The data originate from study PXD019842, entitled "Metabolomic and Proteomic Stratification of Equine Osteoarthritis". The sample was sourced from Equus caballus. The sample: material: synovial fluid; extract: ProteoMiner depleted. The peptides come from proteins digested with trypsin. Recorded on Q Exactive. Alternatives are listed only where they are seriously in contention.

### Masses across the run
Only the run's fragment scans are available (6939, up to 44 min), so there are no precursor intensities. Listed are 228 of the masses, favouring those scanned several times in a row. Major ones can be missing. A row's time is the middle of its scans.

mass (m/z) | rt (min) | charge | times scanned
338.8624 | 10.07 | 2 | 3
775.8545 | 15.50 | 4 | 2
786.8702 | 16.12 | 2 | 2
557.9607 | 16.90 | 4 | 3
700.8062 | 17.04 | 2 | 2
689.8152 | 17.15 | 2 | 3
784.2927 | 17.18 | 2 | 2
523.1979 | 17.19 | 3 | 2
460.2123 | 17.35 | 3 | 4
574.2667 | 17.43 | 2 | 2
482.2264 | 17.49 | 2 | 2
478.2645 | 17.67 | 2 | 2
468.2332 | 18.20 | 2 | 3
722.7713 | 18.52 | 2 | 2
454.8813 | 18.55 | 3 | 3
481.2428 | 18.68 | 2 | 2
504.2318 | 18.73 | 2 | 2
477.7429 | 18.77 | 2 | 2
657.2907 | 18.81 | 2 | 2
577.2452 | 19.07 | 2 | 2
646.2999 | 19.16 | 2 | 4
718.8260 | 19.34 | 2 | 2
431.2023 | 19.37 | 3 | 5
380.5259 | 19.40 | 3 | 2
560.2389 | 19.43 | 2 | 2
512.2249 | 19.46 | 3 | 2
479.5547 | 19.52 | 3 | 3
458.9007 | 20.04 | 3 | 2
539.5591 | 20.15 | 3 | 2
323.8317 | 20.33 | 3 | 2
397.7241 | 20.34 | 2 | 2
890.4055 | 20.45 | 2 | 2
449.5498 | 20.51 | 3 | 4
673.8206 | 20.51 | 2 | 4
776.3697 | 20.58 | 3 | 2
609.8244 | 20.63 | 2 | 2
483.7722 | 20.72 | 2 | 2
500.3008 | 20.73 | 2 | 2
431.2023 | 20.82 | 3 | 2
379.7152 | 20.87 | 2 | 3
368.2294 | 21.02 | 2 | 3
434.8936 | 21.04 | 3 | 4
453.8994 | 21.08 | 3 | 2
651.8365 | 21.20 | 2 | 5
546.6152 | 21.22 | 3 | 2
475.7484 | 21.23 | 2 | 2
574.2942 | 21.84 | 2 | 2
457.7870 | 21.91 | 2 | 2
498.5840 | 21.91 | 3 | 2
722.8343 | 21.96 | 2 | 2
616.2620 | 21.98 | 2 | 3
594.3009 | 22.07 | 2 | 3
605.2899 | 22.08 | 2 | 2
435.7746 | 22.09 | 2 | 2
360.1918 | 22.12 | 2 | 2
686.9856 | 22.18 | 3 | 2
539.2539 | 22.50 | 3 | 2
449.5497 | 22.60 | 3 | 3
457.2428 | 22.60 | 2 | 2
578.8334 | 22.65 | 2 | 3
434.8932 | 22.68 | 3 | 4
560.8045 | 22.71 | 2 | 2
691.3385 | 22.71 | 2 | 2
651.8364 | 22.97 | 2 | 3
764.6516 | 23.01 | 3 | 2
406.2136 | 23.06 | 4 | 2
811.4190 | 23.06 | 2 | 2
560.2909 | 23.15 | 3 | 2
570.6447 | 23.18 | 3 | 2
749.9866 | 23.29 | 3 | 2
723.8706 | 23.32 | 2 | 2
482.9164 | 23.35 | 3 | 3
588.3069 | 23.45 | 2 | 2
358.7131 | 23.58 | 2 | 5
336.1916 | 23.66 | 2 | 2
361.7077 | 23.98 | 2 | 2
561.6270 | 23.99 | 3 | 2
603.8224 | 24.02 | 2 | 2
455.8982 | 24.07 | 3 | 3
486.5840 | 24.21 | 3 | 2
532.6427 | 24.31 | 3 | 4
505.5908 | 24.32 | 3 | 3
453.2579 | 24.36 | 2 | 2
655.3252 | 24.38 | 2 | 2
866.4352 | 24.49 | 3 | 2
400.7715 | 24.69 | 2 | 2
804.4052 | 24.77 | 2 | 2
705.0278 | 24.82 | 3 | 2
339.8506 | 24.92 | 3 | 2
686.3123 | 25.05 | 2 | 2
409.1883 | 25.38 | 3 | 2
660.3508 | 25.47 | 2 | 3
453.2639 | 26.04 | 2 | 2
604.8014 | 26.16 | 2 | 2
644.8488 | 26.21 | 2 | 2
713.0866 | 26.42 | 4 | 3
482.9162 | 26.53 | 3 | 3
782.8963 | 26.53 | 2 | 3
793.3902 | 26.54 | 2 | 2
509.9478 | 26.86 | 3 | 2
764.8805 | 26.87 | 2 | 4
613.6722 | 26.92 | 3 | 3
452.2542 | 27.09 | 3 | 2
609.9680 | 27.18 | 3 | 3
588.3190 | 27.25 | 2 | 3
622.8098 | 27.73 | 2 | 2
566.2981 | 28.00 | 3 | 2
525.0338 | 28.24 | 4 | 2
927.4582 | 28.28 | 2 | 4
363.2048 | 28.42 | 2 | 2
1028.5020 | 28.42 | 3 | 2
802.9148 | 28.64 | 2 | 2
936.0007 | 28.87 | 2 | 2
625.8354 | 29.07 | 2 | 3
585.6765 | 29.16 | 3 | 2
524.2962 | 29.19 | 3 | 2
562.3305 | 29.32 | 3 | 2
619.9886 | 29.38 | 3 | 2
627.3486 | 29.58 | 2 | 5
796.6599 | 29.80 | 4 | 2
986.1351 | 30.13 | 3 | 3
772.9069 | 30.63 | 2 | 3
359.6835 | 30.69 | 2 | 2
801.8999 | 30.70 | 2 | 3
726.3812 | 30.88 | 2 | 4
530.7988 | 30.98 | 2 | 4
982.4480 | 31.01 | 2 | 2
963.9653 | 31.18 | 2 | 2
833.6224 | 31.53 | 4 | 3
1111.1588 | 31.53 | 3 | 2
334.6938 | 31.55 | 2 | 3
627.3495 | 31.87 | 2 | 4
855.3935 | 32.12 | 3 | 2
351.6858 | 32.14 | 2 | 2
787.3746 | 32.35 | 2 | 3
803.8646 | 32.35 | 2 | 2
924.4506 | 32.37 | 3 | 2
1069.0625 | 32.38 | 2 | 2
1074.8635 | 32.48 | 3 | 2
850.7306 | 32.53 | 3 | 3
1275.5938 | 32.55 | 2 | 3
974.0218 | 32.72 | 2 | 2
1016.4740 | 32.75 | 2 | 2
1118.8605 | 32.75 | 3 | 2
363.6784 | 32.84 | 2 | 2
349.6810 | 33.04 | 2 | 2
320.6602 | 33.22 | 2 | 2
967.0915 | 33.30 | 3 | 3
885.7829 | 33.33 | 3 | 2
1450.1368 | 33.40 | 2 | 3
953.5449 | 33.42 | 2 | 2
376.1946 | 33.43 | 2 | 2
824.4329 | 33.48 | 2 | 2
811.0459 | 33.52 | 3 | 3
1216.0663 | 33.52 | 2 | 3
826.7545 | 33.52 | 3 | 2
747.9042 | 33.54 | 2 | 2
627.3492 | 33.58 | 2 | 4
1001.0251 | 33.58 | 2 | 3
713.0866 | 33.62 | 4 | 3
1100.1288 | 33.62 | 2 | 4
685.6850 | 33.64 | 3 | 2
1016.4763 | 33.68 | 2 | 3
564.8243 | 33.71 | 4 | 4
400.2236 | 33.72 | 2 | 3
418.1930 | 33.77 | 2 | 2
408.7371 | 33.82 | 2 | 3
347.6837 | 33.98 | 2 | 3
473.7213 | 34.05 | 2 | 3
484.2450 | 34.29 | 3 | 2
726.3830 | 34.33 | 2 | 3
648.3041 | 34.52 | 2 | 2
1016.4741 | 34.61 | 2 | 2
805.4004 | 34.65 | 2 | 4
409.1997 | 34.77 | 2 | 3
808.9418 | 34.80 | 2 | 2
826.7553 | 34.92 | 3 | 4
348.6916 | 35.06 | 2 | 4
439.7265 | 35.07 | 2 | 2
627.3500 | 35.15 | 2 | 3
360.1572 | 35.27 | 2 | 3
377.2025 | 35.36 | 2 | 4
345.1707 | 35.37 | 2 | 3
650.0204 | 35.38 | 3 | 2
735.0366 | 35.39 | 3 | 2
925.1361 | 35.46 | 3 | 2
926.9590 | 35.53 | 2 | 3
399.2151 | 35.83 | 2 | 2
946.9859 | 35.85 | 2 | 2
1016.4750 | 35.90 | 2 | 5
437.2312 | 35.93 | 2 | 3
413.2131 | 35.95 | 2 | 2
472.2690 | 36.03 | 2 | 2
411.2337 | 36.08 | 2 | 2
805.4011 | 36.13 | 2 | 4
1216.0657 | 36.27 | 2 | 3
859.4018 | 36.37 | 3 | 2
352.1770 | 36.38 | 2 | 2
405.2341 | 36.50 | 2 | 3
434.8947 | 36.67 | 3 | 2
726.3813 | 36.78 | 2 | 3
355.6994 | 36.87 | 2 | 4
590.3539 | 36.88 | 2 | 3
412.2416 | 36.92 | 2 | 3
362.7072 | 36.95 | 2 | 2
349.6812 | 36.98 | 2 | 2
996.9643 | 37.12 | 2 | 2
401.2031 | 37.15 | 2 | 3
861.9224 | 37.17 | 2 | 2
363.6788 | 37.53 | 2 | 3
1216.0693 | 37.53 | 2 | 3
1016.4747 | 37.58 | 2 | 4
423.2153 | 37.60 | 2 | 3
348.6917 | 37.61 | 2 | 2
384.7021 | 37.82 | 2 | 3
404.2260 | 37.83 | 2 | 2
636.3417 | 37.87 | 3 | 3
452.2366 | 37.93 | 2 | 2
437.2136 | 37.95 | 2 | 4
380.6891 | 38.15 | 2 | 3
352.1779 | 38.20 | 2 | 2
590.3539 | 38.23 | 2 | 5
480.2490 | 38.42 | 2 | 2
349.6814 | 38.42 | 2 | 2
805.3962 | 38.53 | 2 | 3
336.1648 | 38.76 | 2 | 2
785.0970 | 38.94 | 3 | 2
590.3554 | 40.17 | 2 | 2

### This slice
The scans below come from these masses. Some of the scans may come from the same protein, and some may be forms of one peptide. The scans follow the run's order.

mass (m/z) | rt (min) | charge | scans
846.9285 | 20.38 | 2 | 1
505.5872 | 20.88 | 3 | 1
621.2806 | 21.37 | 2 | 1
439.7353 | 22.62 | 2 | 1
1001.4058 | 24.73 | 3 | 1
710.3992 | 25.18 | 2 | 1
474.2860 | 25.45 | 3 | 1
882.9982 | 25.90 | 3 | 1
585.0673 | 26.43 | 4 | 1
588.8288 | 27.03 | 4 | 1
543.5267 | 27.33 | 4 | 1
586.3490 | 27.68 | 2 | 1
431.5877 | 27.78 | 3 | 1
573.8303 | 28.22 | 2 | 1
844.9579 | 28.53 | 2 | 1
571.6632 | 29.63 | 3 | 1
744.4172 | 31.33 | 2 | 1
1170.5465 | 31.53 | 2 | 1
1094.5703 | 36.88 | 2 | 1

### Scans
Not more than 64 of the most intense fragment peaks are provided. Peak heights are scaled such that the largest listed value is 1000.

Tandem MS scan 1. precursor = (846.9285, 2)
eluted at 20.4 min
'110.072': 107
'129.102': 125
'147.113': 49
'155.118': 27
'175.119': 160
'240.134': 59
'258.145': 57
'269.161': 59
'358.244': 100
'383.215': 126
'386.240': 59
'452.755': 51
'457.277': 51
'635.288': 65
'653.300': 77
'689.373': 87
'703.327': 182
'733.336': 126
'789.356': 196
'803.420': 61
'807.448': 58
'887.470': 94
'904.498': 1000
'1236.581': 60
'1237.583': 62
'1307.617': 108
Ions assigned: 904.498 (y8), 789.356 (b8), 175.119 (y1), 383.215 (y3), 1307.617 (y12), 110.072 (imm H), 358.244 (a4), 887.470 (y8-NH3), 1237.583 (y11 13C), 1236.581 (y11), 240.134 (int(GTV-H2O)), 269.161 (b3-H2O), 386.240 (b4), 807.448 (y7), 258.145 (int(GTV)), 457.277 (b5), 452.755 (y8++)
What it could be:
#1 KGTVAC[Carbamidomethyl]GDPPVVEHAR (probable)
From: Aggrecan core protein (ACAN, F7C3C6)

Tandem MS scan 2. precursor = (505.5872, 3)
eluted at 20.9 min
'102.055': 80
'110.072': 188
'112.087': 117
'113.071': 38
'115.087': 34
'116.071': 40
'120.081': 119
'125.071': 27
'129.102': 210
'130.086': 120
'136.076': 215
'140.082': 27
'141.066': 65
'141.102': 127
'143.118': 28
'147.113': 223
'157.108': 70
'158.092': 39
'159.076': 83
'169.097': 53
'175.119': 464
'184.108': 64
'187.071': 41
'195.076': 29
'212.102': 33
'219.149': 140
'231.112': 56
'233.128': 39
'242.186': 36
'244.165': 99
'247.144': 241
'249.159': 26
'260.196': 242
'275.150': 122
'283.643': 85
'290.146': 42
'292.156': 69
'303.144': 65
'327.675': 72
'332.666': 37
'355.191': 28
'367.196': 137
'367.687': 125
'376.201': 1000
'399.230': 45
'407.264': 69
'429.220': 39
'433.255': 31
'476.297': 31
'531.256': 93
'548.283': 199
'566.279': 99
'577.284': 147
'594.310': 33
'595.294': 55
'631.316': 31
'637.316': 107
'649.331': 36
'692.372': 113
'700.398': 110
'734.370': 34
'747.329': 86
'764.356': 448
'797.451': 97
Ions assigned: 376.201 (y6++), 175.119 (y1), 764.356 (b6), 136.076 (imm Y), 548.283 (b4), 110.072 (imm H), 577.284 (int(PAHRD)), 367.196 (y6-H2O++), 141.102 (int(PA-CO)), 367.687 (y6-NH3++), 112.087 (imm R-NH3), 637.316 (y5-NH3), 566.279 (y4-NH3), 531.256 (b4-NH3), 747.329 (b6-NH3), 283.643 (y4-NH3++), 327.675 (y5++), 157.108 (y1-H2O), 292.156 (y4++), 303.144 (b2-NH3), 169.097 (int(PA)), 290.146 (y2), 429.220 (y3-NH3), 158.092 (y1-NH3), 649.331 (b5), 734.370 (y6-NH3), 631.316 (b5-H2O), 433.255 (b3)
What it could be:
#1 RYIDTDPAHRDR (confident)
From: Gelsolin (GSN, Q28372)

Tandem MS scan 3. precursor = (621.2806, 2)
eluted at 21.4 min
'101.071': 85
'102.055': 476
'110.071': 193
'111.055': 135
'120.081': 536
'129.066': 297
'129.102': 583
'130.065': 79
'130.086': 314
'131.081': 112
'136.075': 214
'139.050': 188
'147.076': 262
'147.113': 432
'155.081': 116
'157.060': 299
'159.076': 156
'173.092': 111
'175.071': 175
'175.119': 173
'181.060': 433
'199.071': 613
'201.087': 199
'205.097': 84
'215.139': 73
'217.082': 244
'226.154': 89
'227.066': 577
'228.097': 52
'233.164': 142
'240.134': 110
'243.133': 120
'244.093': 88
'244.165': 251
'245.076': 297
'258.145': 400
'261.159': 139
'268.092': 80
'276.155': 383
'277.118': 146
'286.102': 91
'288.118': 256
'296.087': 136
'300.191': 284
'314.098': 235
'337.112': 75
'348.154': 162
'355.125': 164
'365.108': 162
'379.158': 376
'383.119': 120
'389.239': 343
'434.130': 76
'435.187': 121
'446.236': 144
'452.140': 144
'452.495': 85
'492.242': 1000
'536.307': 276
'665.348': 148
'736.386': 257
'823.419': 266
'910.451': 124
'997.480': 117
Ions assigned: 129.102 (y1-H2O), 227.066 (b2-H2O), 120.081 (imm F), 102.055 (a1), 147.113 (y1), 258.145 (y2-H2O), 276.155 (y2), 389.239 (y3), 130.086 (y1-NH3), 245.076 (b2), 536.307 (y4), 823.419 (y7), 736.386 (y6), 288.118 (int(SAE)), 217.082 (a2), 314.098 (b3-H2O), 348.154 (int(AEF)), 665.348 (y5), 910.451 (y8), 435.187 (int(SAEF)), 997.480 (y9)
What it could be:
#1 EDSSSAEFLEK (confident)
From: Sorting nexin-1 (SNX1, A0A5F5PGU1)

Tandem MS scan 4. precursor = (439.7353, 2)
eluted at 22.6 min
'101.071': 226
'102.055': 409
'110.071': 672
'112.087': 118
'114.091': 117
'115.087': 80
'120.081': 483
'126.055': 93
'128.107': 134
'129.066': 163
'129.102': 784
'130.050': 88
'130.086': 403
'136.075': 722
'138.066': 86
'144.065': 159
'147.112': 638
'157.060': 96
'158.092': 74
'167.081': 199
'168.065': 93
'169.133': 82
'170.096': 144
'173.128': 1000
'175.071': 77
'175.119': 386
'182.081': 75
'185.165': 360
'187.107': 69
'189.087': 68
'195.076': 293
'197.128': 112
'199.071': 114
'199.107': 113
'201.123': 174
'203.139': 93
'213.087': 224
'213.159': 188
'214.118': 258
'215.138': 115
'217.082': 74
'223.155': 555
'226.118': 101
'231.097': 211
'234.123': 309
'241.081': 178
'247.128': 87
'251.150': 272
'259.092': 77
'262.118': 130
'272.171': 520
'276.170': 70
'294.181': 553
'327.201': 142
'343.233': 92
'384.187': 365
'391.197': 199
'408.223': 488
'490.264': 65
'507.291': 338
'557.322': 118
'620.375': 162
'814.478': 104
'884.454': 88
Ions assigned: 129.102 (y1-H2O), 147.112 (y1), 294.181 (y2), 408.223 (y3), 120.081 (imm F), 102.055 (a1), 130.086 (y1-NH3), 507.291 (y4), 231.097 (a2), 391.197 (y3-NH3), 241.081 (b2-H2O), 620.375 (y5), 327.201 (int(LVN)), 259.092 (b2), 276.170 (y2-H2O), 490.264 (y4-NH3)
What it could be:
#1 EELVNFK (confident)
From: Sorting nexin (SNX5, A0A9L0TA91)

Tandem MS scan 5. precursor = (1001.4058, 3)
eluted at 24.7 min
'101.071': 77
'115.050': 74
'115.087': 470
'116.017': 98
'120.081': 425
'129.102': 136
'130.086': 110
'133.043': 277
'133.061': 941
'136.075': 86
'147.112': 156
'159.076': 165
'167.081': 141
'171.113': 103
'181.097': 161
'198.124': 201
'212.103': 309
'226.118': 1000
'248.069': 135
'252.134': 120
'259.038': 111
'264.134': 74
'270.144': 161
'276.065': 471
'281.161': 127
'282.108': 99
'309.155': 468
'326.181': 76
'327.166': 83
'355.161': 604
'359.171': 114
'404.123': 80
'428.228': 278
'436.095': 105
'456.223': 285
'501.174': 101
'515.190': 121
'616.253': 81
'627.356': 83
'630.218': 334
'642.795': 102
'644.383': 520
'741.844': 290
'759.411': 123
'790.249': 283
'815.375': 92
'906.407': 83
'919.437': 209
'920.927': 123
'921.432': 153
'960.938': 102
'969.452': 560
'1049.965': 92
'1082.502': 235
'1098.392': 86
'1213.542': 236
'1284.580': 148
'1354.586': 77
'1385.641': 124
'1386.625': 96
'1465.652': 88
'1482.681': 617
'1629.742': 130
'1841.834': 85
Ions assigned: 226.118 (int(PQ)), 1482.681 (y12), 355.161 (int(PQE)), 969.452 (y16++), 644.383 (y5), 276.065 (b2), 309.155 (int(PPN)), 120.081 (imm F), 630.218 (b5), 212.103 (int(PN)), 741.844 (y12++), 456.223 (int(PPNF)), 790.249 (b6), 133.043 (imm C(cam)), 1213.542 (y9), 1082.502 (y8), 919.437 (y7), 198.124 (int(PQ-CO)), 270.144 (int(PTA)), 147.112 (y1), 921.432 (y15++ 13C), 1284.580 (y10), 129.102 (y1-H2O), 248.069 (a2), 1629.742 (y13), 759.411 (y6), 920.927 (y15++), 515.190 (int(C[Carbamidomethyl]PQE)), 252.134 (int(PTA-H2O)), 359.171 (int(PNF)), 130.086 (y1-NH3), 436.095 (int(C[Carbamidomethyl]DC[Carbamidomethyl])), 960.938 (y16-NH3++), 642.795 (y10++), 501.174 (b4), 815.375 (y13++), 1465.652 (y12-NH3), 136.075 (imm Y), 627.356 (y5-NH3), 101.071 (imm Q)
What it could be:
#1 DC[Carbamidomethyl]PQEC[Carbamidomethyl]DC[Carbamidomethyl]PPNFPTAMYC[Carbamidomethyl]DNRNLK (confident)
From: Fibromodulin (FMOD, A2Q126)

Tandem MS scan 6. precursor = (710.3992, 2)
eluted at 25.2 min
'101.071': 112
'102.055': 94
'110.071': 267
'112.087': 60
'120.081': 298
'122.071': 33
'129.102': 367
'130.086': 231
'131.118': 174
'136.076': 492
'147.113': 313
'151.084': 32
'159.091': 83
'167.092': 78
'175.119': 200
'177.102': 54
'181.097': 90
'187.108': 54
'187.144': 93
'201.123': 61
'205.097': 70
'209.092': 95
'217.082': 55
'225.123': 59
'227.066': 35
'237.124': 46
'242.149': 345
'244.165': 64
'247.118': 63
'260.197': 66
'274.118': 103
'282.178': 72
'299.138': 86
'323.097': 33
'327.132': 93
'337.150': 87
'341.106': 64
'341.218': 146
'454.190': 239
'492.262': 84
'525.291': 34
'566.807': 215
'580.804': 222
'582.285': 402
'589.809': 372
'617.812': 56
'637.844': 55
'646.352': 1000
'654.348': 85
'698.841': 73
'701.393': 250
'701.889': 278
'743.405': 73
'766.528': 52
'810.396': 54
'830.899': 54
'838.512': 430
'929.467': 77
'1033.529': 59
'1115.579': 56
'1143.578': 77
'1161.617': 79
Ions assigned: 838.512 (b7), 582.285 (y5), 129.102 (y1-H2O), 242.149 (b2), 147.113 (y1), 701.889 (precursor-NH3++), 701.393 (precursor-H2O++), 130.086 (y1-NH3), 580.804 (b10++), 341.218 (b3), 101.071 (imm Q), 1161.617 (y10-NH3), 1143.578 (b10-NH3), 260.197 (y2), 112.087 (imm R-NH3), 225.123 (b2-NH3), 810.396 (y7), 323.097 (int(GNE[Cation:Na]))
What it could be:
#1 LQVLRLDGNEIK, carrying a sodium ion in place of a proton (+21.982 Da) at an undetermined site (probable)
From: Fibromodulin (FMOD, A2Q126)

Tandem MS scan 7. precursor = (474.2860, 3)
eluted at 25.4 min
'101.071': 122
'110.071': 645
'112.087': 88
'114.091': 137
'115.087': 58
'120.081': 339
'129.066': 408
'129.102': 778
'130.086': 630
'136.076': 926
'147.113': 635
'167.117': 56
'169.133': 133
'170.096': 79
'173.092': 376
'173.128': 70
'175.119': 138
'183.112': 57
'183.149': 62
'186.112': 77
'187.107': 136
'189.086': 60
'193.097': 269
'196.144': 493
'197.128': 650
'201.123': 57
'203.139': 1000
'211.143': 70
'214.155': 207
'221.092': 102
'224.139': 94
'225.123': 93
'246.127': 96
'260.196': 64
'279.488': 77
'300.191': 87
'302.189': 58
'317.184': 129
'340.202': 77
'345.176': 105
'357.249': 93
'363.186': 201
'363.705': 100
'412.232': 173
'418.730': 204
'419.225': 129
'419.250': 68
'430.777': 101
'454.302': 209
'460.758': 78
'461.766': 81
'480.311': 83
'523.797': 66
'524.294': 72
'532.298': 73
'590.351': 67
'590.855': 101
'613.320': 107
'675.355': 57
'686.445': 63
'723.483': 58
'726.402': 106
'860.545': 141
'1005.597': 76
Ions assigned: 136.076 (imm Y), 129.102 (y1-H2O), 110.071 (imm H), 147.113 (y1), 130.086 (y1-NH3), 454.302 (y4), 214.155 (a2), 418.730 (b7-H2O++), 860.545 (y7), 419.225 (b7-NH3++), 101.071 (a1), 430.777 (y7++), 224.139 (b2-H2O), 225.123 (b2-NH3), 357.249 (y3), 112.087 (imm R-NH3), 480.311 (y8++), 524.294 (b9-NH3++), 590.351 (y10++), 523.797 (b9-H2O++), 260.196 (y2), 723.483 (y6)
What it could be:
#1 QIGYVHRLPPLK (confident)
From: Histidine-rich glycoprotein (hrg, A0A915VF08)

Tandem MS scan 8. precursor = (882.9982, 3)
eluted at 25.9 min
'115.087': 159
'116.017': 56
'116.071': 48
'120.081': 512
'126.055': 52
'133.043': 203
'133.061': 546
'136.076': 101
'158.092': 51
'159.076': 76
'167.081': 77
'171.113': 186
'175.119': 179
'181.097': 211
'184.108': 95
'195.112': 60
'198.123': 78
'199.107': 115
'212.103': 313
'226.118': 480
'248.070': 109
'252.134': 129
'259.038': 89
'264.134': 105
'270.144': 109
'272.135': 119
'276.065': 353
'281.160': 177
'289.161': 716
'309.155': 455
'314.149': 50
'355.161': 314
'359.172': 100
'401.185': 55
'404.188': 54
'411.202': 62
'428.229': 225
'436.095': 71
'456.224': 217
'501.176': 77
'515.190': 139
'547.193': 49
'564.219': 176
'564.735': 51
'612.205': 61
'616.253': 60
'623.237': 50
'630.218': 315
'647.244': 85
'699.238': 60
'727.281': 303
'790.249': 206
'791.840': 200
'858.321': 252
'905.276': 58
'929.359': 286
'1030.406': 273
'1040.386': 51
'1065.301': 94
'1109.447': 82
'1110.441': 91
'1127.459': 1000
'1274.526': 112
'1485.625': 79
Compared with scan 5, this peptide measures about 355.22 Da lighter. The peaks in common include scan 5's b2, b4, b5 and b6. Shifted by that mass: scan 5's y5 to 289.161 (y2 here), y6 to 404.188 (y3 here), y7 to 564.219 (y4 here), y8 to 727.281 (y5 here), y9 to 858.321 (y6 here).
Ions assigned: 1127.459 (y9), 289.161 (y2), 120.081 (imm F), 226.118 (int(PQ)), 309.155 (int(PPN)), 276.065 (b2), 630.218 (b5), 355.161 (int(PQE)), 212.103 (int(PN)), 727.281 (y5), 929.359 (y7), 1030.406 (y8), 858.321 (y6), 456.224 (int(PPNF)), 181.097 (int(PT-H2O)), 790.249 (b6), 133.043 (imm C(cam)), 791.840 (y13++), 171.113 (int(PT-CO)), 175.119 (y1), 564.219 (y4), 515.190 (int(C[Carbamidomethyl]PQE)), 252.134 (int(PTA-H2O)), 272.135 (y2-NH3), 199.107 (int(PT)), 1274.526 (y10), 270.144 (int(PTA)), 248.070 (a2), 136.076 (imm Y), 359.172 (int(PNF)), 184.108 (int(PN-CO)), 1065.301 (b8), 1110.441 (y9-NH3), 1109.447 (y9-H2O), 1485.625 (y12), 198.123 (int(PQ-CO)), 501.176 (b4), 436.095 (int(C[Carbamidomethyl]DC[Carbamidomethyl])), 612.205 (b5-H2O), 195.112 (int(PP)), 905.276 (b7), 401.185 (int(PTAM)), 404.188 (y3), 158.092 (y1-NH3), 547.193 (y4-NH3)
What it could be:
#1 DC[Carbamidomethyl]PQEC[Carbamidomethyl]DC[Carbamidomethyl]PPNFPTAMYC[Carbamidomethyl]DNR (confident)
From: Fibromodulin (FMOD, A2Q126)

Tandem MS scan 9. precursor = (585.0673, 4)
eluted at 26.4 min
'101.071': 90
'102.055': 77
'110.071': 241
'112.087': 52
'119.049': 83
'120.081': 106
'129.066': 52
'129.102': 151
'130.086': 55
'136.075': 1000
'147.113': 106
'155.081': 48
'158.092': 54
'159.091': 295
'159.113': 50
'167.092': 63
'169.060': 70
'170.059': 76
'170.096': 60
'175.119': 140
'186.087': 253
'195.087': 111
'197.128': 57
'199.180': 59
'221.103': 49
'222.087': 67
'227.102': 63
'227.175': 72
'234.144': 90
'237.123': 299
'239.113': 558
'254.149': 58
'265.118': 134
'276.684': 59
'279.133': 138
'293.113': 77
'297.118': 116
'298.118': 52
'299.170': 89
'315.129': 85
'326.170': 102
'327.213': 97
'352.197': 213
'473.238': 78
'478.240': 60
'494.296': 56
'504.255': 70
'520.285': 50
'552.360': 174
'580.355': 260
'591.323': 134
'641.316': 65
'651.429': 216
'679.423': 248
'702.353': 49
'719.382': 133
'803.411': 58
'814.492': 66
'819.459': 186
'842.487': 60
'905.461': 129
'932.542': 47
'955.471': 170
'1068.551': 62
Ions assigned: 136.075 (imm Y), 580.355 (b6), 679.423 (b7), 110.071 (imm H), 651.429 (a7), 552.360 (a6), 955.471 (y8), 129.102 (y1-H2O), 591.323 (y10++), 297.118 (int(EGQ-H2O)), 147.113 (y1), 327.213 (b3), 101.071 (imm Q), 299.170 (int(GQL)), 315.129 (int(EGQ)), 102.055 (imm E), 504.255 (y4), 814.492 (a8), 641.316 (y5), 1068.551 (y9), 842.487 (b8), 478.240 (y8++), 254.149 (int(PGV)), 130.086 (y1-NH3), 112.087 (imm R-NH3)
What it could be:
#1 GLRPGVVYEGQLISVQHYGHK (confident)
From: Fibronectin (FN1, Q28377)
Likely interfering peptide: THIPEVFLSK (2+), giving 234.144 (y2), 239.113 (b2), 352.197 (b3), 494.296 (y4), 819.459 (y7), 932.542 (y8)

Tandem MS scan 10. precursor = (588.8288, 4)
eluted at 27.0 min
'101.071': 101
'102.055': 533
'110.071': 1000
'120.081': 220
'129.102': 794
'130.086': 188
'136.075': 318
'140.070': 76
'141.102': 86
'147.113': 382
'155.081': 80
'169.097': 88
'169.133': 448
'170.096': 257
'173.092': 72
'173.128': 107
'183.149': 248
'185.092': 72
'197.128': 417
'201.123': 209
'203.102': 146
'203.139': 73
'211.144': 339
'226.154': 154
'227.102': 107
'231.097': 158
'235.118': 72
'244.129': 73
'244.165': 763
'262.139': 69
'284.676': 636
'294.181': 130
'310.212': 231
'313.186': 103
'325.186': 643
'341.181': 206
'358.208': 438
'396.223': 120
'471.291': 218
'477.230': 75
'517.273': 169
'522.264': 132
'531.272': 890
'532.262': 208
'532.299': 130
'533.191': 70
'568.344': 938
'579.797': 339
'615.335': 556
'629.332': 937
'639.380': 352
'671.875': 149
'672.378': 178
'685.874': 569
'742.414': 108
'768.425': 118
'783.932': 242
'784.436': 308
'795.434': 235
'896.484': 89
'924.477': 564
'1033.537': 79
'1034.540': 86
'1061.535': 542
Ions assigned: 110.071 (imm H), 568.344 (y5), 629.332 (b11++), 531.272 (b9++), 129.102 (y1-H2O), 244.165 (y2), 325.186 (b6-NH3++), 284.676 (y5++), 685.874 (b12++), 924.477 (b8), 1061.535 (b9), 102.055 (a1), 169.133 (int(PV-CO)), 358.208 (y3), 197.128 (int(PV)), 147.113 (y1), 639.380 (y6), 211.144 (int(PL)), 579.797 (b10++), 784.436 (b14-H2O++ 13C), 183.149 (int(PL-CO)), 783.932 (b14-H2O++), 795.434 (b7), 310.212 (int(PVL)), 471.291 (y4), 341.181 (y3-NH3), 130.086 (y1-NH3), 231.097 (int(TE)), 226.154 (y2-H2O), 203.102 (int(TE-CO)), 522.264 (b9-H2O++), 396.223 (int(APLN)), 768.425 (y7), 742.414 (b13++), 227.102 (int(PE)), 896.484 (a8), 169.097 (int(AP)), 1034.540 (a9 13C), 141.102 (int(AP-CO)), 1033.537 (a9), 235.118 (int(HP))
What it could be:
#1 ELRVAPEEHPVLLTEAPLNPK (confident)
From: Actin, cytoplasmic 1 (ACTB, P60708)

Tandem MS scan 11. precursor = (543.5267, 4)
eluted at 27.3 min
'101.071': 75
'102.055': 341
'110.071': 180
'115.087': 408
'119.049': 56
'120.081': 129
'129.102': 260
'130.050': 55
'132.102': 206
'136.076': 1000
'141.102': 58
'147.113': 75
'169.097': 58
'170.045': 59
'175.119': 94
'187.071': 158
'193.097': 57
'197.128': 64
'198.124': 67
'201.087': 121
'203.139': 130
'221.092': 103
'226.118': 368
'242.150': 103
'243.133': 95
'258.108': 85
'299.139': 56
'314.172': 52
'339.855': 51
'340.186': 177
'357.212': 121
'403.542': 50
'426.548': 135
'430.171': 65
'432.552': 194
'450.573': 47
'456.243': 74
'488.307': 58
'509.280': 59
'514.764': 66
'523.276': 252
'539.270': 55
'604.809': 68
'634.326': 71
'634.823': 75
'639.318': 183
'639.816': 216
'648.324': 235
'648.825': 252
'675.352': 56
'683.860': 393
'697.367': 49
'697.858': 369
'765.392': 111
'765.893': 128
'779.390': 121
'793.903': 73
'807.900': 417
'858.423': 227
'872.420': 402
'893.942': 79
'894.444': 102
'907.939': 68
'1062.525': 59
Ions assigned: 136.076 (imm Y), 807.900 (b14++), 872.420 (b15++), 697.858 (b12++), 226.118 (int(PQ)), 102.055 (imm E), 523.276 (b9++), 648.825 (b11++ 13C), 648.324 (b11++), 639.816 (b11-NH3++), 132.102 (y1), 432.552 (b11+++), 639.318 (b11-H2O++), 110.071 (imm H), 340.186 (y3-NH3), 187.071 (int(GE)), 201.087 (int(EA)), 357.212 (y3), 779.390 (b13++), 242.150 (y2-H2O), 221.092 (int(YG)), 243.133 (y2-NH3), 258.108 (int(GEA)), 101.071 (imm Q), 604.809 (b10++), 907.939 (b16++), 198.124 (int(PQ-CO)), 514.764 (b9-NH3++), 169.097 (int(PA)), 141.102 (int(PA-CO)), 193.097 (int(YG-CO)), 539.270 (precursor-NH3++++), 403.542 (b10+++)
What it could be:
#1 C[Carbamidomethyl]PGRRPAIHYSVYGEAPQI (confident)
From: SMB domain-containing protein (F6VTD3)

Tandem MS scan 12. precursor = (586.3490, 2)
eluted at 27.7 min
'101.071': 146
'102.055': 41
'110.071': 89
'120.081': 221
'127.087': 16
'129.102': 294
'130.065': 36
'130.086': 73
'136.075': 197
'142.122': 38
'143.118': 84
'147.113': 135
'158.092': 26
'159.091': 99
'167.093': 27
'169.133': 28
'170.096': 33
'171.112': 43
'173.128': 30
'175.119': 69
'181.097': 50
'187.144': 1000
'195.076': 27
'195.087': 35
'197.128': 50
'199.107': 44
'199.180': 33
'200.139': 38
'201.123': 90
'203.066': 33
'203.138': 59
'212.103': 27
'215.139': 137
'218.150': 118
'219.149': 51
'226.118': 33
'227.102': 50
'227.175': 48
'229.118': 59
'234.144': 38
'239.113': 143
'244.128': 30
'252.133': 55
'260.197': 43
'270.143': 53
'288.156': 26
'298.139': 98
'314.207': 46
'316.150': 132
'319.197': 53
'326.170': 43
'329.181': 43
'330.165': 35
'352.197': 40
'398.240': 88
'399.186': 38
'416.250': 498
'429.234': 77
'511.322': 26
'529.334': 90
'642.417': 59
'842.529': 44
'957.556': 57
Ions assigned: 187.144 (a2), 416.250 (y4), 129.102 (y1-H2O), 215.139 (b2), 147.113 (y1), 316.150 (int(LDS)), 218.150 (y2), 298.139 (int(LDS-H2O)), 201.123 (y2-NH3), 529.334 (y5), 398.240 (y4-H2O), 429.234 (int(LDSL)), 130.086 (y1-NH3), 642.417 (y6), 229.118 (int(LD)), 957.556 (y9), 252.133 (int(PTA-H2O)), 270.143 (int(PTA)), 319.197 (y3), 197.128 (b2-H2O), 181.097 (int(PT-H2O)), 227.175 (int(LL)), 314.207 (int(SLL)), 199.107 (int(PT)), 842.529 (y8), 171.112 (int(PT-CO)), 399.186 (b4-H2O), 200.139 (y2-H2O), 330.165 (b3), 203.066 (int(DS)), 199.180 (int(LL-CO)), 511.322 (y5-H2O)
What it could be:
#1 TLDSLLLPTAK (confident)
From: IQ motif containing GTPase activating protein 2 (IQGAP2, F6V6L8)

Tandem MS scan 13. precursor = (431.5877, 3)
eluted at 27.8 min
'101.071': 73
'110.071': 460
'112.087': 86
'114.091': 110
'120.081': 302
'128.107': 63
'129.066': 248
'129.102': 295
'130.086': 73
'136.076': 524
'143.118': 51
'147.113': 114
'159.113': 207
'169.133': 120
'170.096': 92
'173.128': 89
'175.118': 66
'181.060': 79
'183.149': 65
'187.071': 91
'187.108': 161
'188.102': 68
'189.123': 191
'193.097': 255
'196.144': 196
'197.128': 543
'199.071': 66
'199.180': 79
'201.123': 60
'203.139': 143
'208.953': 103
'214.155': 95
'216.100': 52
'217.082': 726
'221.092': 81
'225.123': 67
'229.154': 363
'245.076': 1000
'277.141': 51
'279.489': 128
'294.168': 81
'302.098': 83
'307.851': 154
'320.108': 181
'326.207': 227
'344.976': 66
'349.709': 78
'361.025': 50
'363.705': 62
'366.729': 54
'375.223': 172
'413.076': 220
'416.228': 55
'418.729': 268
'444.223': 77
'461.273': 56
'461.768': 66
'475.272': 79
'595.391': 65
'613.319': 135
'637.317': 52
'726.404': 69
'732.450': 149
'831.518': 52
Compared with scan 7, the neutral mass is about 128.09 Da lighter. Shifted by that mass, divided by the ion's charge: that scan's y3 to 229.154 (y2 here), y4 to 326.207 (y3 here), y6 to 595.391 (y5 here), y7 to 732.450 (y6 here), y7++ to 366.729 (y6++ here).
Ions assigned: 136.076 (imm Y), 110.071 (imm H), 229.154 (y2), 418.729 (b7-H2O++), 326.207 (y3), 732.450 (y6), 114.091 (y1-H2O), 214.155 (a2), 112.087 (imm R-NH3), 475.272 (b8-H2O++), 444.223 (b4-H2O), 101.071 (a1), 225.123 (b2-NH3), 595.391 (y5), 366.729 (y6++), 831.518 (y7)
What it could be:
#1 QIGYVHRLPPL (confident)
From: Histidine-rich glycoprotein (hrg, A0A915VF08)

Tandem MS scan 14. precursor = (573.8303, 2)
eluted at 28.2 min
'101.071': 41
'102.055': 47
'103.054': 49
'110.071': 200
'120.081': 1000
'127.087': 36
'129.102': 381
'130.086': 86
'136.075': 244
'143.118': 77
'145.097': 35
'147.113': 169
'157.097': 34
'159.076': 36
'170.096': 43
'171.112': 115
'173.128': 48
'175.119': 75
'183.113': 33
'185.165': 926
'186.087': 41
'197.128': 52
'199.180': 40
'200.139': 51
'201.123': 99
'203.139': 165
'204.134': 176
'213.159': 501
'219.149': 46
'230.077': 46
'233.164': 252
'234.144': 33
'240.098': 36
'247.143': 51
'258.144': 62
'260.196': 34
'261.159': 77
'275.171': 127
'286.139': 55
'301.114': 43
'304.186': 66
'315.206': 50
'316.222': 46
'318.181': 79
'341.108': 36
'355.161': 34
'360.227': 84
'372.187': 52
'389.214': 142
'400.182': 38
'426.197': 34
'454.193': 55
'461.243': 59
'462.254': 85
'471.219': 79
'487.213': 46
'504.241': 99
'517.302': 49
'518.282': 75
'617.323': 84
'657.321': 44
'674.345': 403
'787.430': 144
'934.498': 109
Ions assigned: 120.081 (imm F), 185.165 (a2), 213.159 (b2), 674.345 (y7), 129.102 (y1-H2O), 233.164 (int(FL-CO)), 204.134 (y2), 147.113 (y1), 787.430 (y8), 389.214 (y4), 275.171 (y3), 171.112 (int(LG)), 934.498 (y9), 504.241 (y5), 130.086 (y1-NH3), 360.227 (b3), 617.323 (y6), 318.181 (int(FLG)), 143.118 (int(LG-CO)), 261.159 (int(FL)), 258.144 (y3-NH3), 286.139 (int(GLD)), 372.187 (y4-NH3), 247.143 (int(VF)), 219.149 (int(VF-CO)), 487.213 (y5-NH3), 230.077 (int(DN)), 657.321 (y7-NH3), 301.114 (int(DNA)), 186.087 (int(NA)), 400.182 (int(GLDN))
What it could be:
#1 LVFLGLDNAGK (confident)
From: small monomeric GTPase (SAR1A, F7BD89)

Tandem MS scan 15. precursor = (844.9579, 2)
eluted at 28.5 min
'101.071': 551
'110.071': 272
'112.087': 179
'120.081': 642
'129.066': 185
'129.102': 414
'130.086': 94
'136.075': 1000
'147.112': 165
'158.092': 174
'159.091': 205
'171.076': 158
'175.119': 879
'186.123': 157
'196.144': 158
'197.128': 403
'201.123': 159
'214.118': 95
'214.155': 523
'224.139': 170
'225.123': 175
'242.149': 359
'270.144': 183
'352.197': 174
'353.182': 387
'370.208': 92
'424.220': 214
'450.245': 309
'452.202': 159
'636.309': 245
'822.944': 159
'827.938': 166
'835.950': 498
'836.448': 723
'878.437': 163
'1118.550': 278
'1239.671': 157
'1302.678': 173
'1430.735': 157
Ions assigned: 175.119 (y1), 836.448 (precursor-NH3++), 120.081 (imm F), 101.071 (a1), 214.155 (a2), 835.950 (precursor-H2O++), 353.182 (b3-NH3), 242.149 (b2), 450.245 (y3), 1118.550 (y9-NH3), 636.309 (y5), 424.220 (b4-NH3), 112.087 (imm R-NH3), 225.123 (b2-NH3), 158.092 (y1-NH3), 352.197 (b3-H2O), 1302.678 (y11-NH3), 224.139 (b2-H2O), 878.437 (y7), 1239.671 (b11), 1430.735 (y12-NH3), 370.208 (b3)
What it could be:
#1 QLQALTRLEGEFQR (probable)
From: Extracellular matrix protein 1 (ECM1, F6QYS3)

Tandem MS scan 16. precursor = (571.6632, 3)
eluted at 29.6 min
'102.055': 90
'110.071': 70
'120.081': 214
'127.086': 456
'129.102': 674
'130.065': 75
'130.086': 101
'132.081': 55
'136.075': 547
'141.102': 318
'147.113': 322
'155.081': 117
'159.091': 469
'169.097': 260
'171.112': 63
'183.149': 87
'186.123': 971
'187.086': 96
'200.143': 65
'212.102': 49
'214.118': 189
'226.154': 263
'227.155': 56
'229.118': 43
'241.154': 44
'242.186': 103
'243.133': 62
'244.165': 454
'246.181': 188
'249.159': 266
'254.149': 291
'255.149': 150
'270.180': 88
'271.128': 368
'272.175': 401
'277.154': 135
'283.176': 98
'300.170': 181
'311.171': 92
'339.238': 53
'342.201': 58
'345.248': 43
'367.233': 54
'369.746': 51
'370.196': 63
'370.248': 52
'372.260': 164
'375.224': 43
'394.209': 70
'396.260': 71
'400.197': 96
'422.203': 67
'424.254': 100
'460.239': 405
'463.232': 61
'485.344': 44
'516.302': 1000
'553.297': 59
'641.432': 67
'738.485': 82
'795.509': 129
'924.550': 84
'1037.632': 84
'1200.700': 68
Ions assigned: 186.123 (a2), 129.102 (y1-H2O), 136.075 (imm Y), 159.091 (imm W), 244.165 (y2), 147.113 (y1), 254.149 (int(PGV)), 226.154 (y2-H2O), 214.118 (b2), 372.260 (y3), 795.509 (y8), 130.086 (y1-NH3), 400.197 (b3), 311.171 (int(GPGV)), 102.055 (imm E), 270.180 (int(GVI)), 924.550 (y9), 1037.632 (y10), 738.485 (y7), 1200.700 (y11), 641.432 (y6), 463.232 (int(WIY)), 367.233 (int(PGVI)), 339.238 (int(IKP)), 369.746 (y7++), 212.102 (int(GPG)), 485.344 (y4)
What it could be:
#1 NVWIYLEGPGVIKPK (confident)
From: Coagulation factor XIII A chain (F13A1, F6UZI2)

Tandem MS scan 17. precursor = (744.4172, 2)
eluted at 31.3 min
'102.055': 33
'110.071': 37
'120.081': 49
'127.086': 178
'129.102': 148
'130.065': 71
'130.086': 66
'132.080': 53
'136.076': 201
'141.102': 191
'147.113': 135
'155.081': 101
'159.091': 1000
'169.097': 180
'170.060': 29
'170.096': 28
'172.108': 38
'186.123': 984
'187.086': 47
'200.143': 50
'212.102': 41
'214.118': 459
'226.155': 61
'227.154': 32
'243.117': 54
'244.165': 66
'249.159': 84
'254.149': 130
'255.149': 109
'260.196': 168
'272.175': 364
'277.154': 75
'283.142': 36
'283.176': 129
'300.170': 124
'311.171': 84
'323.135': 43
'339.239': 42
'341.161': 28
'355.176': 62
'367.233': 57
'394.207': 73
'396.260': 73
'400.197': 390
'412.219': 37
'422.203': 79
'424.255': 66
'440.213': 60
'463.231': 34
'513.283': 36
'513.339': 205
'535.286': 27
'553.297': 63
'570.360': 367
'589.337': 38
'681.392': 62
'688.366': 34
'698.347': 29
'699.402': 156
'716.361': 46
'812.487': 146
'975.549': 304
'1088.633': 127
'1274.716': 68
Relative to scan 16, the neutral mass is about 225.15 Da lighter. Recurring here: scan 16's b2, b3 and y1. Moved by the same mass: that scan's y4 to 260.196 (y2 here), y7 to 513.339 (y5 here), y8 to 570.360 (y6 here), y9 to 699.402 (y7 here), y10 to 812.487 (y8 here).
Ions assigned: 159.091 (imm W), 186.123 (a2), 214.118 (b2), 400.197 (b3), 570.360 (y6), 272.175 (int(WI-CO)), 975.549 (y9), 513.339 (y5), 136.076 (imm Y), 127.086 (int(GP-CO)), 260.196 (y2), 699.402 (y7), 129.102 (y1-H2O), 812.487 (y8), 147.113 (y1), 254.149 (int(PGV)), 1088.633 (y10), 300.170 (int(WI)), 155.081 (int(GP)), 311.171 (int(GPGV)), 249.159 (int(IY-CO)), 277.154 (int(IY)), 1274.716 (y11), 130.086 (y1-NH3), 681.392 (y7-H2O), 367.233 (int(PGVI)), 212.102 (int(GPG)), 513.283 (b4), 463.231 (int(WIY)), 102.055 (imm E)
What it could be:
#1 NVWIYLEGPGVIK (confident)
From: Coagulation factor XIII A chain (F13A1, F6UZI2)

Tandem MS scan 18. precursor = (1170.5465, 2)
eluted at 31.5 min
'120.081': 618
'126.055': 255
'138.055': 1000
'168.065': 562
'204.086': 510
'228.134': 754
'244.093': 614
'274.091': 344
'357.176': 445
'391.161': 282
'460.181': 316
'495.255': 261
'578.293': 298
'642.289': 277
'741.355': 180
Ions assigned: 228.134 (b2), 120.081 (imm F), 244.093 (int(NE)), 357.176 (b3), 578.293 (y10++), 391.161 (int(NEF)), 642.289 (y5), 495.255 (y4), 741.355 (y6)
What it could be:
#1 INEFSISSFC[Carbamidomethyl]TVVDVM[Oxidation]NFSK (probable)
From: Fibromodulin (FMOD, A2Q126)

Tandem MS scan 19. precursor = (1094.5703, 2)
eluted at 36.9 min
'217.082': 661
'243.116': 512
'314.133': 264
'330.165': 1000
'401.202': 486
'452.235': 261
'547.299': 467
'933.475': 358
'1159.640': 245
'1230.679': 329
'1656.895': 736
Ions assigned: 330.165 (b3), 1656.895 (y15), 217.082 (b2), 401.202 (b4), 547.299 (y4), 933.475 (y8), 1230.679 (y11), 314.133 (int(PSE)), 1159.640 (y10)
What it could be:
#1 SELAMPSELALLTAVDVWSR (probable)
From: Galectin-3-binding protein (LGALS3BP, A0A3Q2I8H8)

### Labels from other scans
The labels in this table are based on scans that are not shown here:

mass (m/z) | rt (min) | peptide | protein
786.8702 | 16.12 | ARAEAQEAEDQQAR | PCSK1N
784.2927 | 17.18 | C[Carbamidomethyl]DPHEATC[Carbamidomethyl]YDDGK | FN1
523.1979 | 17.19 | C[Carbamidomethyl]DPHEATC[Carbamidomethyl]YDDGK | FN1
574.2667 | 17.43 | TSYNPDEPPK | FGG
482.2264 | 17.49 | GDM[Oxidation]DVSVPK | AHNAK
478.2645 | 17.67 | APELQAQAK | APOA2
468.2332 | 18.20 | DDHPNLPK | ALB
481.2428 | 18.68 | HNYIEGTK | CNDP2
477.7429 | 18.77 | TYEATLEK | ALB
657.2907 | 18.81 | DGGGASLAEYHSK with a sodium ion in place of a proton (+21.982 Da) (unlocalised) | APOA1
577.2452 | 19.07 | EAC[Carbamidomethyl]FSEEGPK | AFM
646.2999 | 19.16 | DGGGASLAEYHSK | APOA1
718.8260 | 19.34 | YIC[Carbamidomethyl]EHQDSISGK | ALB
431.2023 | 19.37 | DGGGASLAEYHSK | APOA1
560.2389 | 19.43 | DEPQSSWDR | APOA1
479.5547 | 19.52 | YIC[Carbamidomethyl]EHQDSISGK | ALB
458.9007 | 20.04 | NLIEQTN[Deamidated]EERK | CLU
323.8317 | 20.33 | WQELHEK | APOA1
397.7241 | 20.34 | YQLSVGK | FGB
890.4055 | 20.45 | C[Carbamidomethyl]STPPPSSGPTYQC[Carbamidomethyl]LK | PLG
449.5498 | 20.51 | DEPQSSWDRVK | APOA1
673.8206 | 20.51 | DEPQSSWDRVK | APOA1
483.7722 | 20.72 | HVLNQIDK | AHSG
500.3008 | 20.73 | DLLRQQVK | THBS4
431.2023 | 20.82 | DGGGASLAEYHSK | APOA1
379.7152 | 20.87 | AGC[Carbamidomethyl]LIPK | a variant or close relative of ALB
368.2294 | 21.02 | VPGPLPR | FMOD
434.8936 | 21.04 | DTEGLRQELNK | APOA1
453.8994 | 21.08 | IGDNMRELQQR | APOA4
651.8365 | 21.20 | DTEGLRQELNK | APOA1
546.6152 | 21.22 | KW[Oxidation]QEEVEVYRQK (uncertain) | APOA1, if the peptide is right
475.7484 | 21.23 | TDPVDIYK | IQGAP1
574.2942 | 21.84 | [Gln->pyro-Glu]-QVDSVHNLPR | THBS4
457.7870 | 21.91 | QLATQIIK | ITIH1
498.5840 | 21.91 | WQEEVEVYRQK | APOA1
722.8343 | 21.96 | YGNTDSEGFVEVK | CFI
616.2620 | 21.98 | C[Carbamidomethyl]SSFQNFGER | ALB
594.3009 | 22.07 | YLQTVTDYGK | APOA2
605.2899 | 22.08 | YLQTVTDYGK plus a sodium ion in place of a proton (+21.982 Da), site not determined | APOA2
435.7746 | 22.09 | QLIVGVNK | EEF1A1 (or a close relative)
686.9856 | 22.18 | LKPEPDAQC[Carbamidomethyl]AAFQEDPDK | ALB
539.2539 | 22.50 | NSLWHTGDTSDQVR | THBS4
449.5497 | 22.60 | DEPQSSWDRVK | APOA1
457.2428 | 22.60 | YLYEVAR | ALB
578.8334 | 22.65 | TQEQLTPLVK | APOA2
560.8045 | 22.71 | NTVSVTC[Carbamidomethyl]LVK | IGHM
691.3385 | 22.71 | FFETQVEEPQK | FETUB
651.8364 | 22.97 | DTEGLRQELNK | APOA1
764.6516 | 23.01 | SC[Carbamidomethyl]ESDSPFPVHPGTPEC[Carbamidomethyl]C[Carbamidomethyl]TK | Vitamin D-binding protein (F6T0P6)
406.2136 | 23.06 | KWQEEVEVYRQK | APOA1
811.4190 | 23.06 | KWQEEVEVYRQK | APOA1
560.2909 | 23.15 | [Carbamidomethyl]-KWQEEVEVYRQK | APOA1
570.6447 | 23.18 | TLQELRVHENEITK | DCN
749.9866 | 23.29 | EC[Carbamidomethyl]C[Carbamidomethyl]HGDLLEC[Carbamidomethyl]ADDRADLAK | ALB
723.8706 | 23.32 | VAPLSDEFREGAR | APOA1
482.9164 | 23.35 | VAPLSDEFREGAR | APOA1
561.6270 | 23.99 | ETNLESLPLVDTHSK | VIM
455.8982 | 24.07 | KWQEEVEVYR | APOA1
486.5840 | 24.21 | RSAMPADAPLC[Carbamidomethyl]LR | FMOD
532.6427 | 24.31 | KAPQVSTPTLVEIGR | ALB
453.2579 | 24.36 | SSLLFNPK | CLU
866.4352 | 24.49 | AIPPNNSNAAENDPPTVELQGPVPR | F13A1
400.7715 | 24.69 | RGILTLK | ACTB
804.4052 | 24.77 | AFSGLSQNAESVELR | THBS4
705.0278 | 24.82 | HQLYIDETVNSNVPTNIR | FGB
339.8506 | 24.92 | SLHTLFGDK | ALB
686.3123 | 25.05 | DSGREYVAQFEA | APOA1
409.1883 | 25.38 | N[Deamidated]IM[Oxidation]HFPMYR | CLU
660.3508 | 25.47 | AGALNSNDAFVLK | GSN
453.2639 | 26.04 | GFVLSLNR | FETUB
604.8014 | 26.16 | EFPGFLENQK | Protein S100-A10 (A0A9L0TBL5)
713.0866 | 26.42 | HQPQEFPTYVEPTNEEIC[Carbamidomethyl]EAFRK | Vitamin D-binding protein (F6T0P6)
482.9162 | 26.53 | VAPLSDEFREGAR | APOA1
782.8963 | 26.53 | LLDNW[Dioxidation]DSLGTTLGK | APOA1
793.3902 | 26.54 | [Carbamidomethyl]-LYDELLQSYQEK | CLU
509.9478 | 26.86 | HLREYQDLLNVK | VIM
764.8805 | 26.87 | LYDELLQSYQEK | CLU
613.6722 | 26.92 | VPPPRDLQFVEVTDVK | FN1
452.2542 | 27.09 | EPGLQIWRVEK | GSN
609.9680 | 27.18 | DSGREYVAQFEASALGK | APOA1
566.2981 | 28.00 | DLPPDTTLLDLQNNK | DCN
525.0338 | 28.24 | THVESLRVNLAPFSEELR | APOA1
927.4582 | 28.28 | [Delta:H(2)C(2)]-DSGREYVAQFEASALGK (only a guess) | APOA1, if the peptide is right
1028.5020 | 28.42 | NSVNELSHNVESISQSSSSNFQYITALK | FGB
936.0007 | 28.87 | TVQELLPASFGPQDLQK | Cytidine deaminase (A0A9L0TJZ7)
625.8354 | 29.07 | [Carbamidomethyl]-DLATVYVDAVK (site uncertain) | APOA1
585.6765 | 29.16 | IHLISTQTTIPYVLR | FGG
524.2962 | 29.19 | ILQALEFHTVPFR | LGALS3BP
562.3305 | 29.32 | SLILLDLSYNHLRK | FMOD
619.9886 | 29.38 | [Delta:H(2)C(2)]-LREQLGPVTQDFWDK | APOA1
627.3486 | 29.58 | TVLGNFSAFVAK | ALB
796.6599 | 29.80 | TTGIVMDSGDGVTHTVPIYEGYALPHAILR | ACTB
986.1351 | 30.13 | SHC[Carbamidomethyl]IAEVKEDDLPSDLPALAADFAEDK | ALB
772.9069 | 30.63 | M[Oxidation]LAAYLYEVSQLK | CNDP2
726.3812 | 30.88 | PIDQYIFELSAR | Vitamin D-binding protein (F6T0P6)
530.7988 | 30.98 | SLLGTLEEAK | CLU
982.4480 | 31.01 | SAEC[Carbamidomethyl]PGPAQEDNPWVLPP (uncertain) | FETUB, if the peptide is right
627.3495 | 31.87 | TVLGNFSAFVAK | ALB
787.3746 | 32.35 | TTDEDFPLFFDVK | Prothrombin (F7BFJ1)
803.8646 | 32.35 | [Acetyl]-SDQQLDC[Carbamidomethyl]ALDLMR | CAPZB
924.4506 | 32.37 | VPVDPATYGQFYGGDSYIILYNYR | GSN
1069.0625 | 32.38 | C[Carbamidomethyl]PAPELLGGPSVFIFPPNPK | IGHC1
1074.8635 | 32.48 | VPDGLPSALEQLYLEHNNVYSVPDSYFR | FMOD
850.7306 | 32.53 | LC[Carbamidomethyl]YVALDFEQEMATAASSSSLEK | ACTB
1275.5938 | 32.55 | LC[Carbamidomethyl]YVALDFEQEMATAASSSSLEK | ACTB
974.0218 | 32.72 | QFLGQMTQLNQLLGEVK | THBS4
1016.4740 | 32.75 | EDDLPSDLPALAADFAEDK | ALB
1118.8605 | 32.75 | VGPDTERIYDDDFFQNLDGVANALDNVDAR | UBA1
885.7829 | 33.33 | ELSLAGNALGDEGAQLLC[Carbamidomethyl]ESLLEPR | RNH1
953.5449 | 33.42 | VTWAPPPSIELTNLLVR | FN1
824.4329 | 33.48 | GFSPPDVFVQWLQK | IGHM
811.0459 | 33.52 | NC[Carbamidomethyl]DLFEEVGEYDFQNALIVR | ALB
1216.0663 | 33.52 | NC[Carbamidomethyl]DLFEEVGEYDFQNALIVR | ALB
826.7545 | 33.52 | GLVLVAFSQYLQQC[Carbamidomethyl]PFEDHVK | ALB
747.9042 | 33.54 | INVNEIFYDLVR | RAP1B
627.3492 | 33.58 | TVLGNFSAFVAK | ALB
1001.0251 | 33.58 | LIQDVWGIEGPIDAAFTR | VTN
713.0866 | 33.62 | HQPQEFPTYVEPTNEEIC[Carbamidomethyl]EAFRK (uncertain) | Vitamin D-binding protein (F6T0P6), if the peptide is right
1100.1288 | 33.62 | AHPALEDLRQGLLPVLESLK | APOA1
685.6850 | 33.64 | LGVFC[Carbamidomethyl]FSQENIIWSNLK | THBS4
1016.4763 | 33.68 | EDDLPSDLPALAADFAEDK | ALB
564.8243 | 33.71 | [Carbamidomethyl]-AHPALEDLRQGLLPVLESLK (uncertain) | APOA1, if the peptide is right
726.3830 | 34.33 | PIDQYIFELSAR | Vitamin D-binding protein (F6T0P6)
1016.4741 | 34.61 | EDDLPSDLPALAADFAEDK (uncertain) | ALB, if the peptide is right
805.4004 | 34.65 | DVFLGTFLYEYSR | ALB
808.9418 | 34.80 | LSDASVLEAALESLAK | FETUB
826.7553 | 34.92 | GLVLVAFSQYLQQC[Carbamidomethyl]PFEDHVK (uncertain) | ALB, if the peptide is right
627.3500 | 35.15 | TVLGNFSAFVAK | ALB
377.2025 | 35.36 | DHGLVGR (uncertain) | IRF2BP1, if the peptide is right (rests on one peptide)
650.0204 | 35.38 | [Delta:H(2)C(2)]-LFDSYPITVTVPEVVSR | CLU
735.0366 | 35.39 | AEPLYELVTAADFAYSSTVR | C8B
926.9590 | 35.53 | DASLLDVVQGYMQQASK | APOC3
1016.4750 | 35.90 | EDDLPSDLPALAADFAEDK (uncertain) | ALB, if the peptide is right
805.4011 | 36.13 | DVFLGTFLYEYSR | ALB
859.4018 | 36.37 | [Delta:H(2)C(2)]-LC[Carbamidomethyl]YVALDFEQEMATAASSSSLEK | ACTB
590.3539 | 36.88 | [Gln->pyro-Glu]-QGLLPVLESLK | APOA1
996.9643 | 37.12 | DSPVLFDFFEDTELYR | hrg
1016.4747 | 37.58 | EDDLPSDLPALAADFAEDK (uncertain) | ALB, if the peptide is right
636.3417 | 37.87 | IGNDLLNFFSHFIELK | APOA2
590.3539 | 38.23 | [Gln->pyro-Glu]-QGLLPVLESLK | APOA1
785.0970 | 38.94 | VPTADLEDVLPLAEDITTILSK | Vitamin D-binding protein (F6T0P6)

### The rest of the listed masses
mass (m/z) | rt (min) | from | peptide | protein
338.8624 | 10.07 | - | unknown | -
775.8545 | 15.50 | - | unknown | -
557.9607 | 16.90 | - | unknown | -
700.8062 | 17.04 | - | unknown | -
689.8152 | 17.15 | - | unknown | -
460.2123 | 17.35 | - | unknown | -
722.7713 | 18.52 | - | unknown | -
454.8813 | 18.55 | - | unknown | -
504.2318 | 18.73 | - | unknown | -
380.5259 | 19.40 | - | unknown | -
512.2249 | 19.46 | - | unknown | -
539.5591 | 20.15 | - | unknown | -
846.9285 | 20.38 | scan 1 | KGTVAC[Carbamidomethyl]GDPPVVEHAR | ACAN
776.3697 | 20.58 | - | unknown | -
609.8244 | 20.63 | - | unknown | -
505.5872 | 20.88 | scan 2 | RYIDTDPAHRDR | GSN
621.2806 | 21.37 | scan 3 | EDSSSAEFLEK | SNX1
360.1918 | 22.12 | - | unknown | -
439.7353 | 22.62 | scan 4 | EELVNFK | SNX5
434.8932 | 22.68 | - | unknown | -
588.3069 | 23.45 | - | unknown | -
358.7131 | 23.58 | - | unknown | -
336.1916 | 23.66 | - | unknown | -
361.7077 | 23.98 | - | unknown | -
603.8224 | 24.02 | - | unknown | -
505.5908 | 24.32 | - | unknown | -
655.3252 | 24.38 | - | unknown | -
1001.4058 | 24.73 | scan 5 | DC[Carbamidomethyl]PQEC[Carbamidomethyl]DC[Carbamidomethyl]PPNFPTAMYC[Carbamidomethyl]DNRNLK | FMOD
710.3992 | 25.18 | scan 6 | LQVLRLDGNEIK with a sodium ion in place of a proton (+21.982 Da); the site is not settled | FMOD
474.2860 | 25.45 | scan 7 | QIGYVHRLPPLK | hrg
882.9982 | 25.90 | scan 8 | DC[Carbamidomethyl]PQEC[Carbamidomethyl]DC[Carbamidomethyl]PPNFPTAMYC[Carbamidomethyl]DNR | FMOD
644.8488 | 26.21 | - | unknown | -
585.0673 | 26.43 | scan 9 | GLRPGVVYEGQLISVQHYGHK | FN1
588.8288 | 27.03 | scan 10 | ELRVAPEEHPVLLTEAPLNPK | ACTB
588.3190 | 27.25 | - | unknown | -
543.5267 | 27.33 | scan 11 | C[Carbamidomethyl]PGRRPAIHYSVYGEAPQI | SMB domain-containing protein (F6VTD3)
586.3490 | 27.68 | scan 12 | TLDSLLLPTAK | IQGAP2
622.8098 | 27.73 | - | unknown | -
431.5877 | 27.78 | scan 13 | QIGYVHRLPPL | hrg
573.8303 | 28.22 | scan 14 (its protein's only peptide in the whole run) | LVFLGLDNAGK | SAR1A (rests on one peptide)
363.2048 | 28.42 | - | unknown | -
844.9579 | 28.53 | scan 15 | QLQALTRLEGEFQR | ECM1
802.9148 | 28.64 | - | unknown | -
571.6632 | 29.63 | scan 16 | NVWIYLEGPGVIKPK | F13A1
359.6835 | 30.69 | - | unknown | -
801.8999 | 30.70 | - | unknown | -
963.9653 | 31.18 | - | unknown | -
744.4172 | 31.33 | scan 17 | NVWIYLEGPGVIK | F13A1
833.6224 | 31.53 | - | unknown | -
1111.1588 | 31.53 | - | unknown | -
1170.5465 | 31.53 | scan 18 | INEFSISSFC[Carbamidomethyl]TVVDVM[Oxidation]NFSK | FMOD
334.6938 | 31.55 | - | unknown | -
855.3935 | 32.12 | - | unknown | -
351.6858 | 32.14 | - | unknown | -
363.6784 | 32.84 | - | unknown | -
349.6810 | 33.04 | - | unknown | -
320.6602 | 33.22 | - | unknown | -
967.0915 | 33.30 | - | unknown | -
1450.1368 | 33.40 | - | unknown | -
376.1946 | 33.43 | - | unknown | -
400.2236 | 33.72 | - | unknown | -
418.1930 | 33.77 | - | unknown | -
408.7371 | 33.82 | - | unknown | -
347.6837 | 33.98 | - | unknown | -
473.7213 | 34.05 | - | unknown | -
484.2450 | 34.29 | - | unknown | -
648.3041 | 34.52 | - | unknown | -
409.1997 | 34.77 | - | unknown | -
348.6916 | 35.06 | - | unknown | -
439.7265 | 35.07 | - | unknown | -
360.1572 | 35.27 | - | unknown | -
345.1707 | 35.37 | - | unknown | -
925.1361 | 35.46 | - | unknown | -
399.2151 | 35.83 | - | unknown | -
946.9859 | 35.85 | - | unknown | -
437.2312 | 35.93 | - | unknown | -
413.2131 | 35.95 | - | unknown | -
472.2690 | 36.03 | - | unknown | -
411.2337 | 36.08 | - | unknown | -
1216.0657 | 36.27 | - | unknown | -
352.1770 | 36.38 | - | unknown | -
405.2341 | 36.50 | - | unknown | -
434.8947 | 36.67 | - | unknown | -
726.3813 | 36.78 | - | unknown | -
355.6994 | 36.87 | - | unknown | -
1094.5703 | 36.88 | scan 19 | SELAMPSELALLTAVDVWSR | LGALS3BP
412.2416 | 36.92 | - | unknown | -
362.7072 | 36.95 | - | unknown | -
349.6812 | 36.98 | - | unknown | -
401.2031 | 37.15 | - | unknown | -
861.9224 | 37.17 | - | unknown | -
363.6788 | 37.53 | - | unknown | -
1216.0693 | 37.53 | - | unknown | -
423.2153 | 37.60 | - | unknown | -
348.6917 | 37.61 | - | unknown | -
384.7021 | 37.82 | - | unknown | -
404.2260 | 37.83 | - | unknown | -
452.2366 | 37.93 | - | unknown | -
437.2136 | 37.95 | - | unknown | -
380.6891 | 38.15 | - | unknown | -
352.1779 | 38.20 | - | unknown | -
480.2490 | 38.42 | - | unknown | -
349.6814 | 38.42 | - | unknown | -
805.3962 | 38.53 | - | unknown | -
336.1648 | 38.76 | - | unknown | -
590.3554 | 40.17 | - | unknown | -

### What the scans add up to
- Scans 5, 6, 8 and 18: 4 peptides of Fibromodulin (FMOD, A2Q126). These scans cover residues 75-98 and 325-356 of its 376 residues.
- Scans 7 and 13: 2 peptides of Histidine-rich glycoprotein (hrg, A0A915VF08). These scans cover residues 438-449 of its 509 residues.
- Scans 16 and 17: 2 peptides of Coagulation factor XIII A chain (F13A1, F6UZI2). These scans cover residues 663-677 of its 732 residues.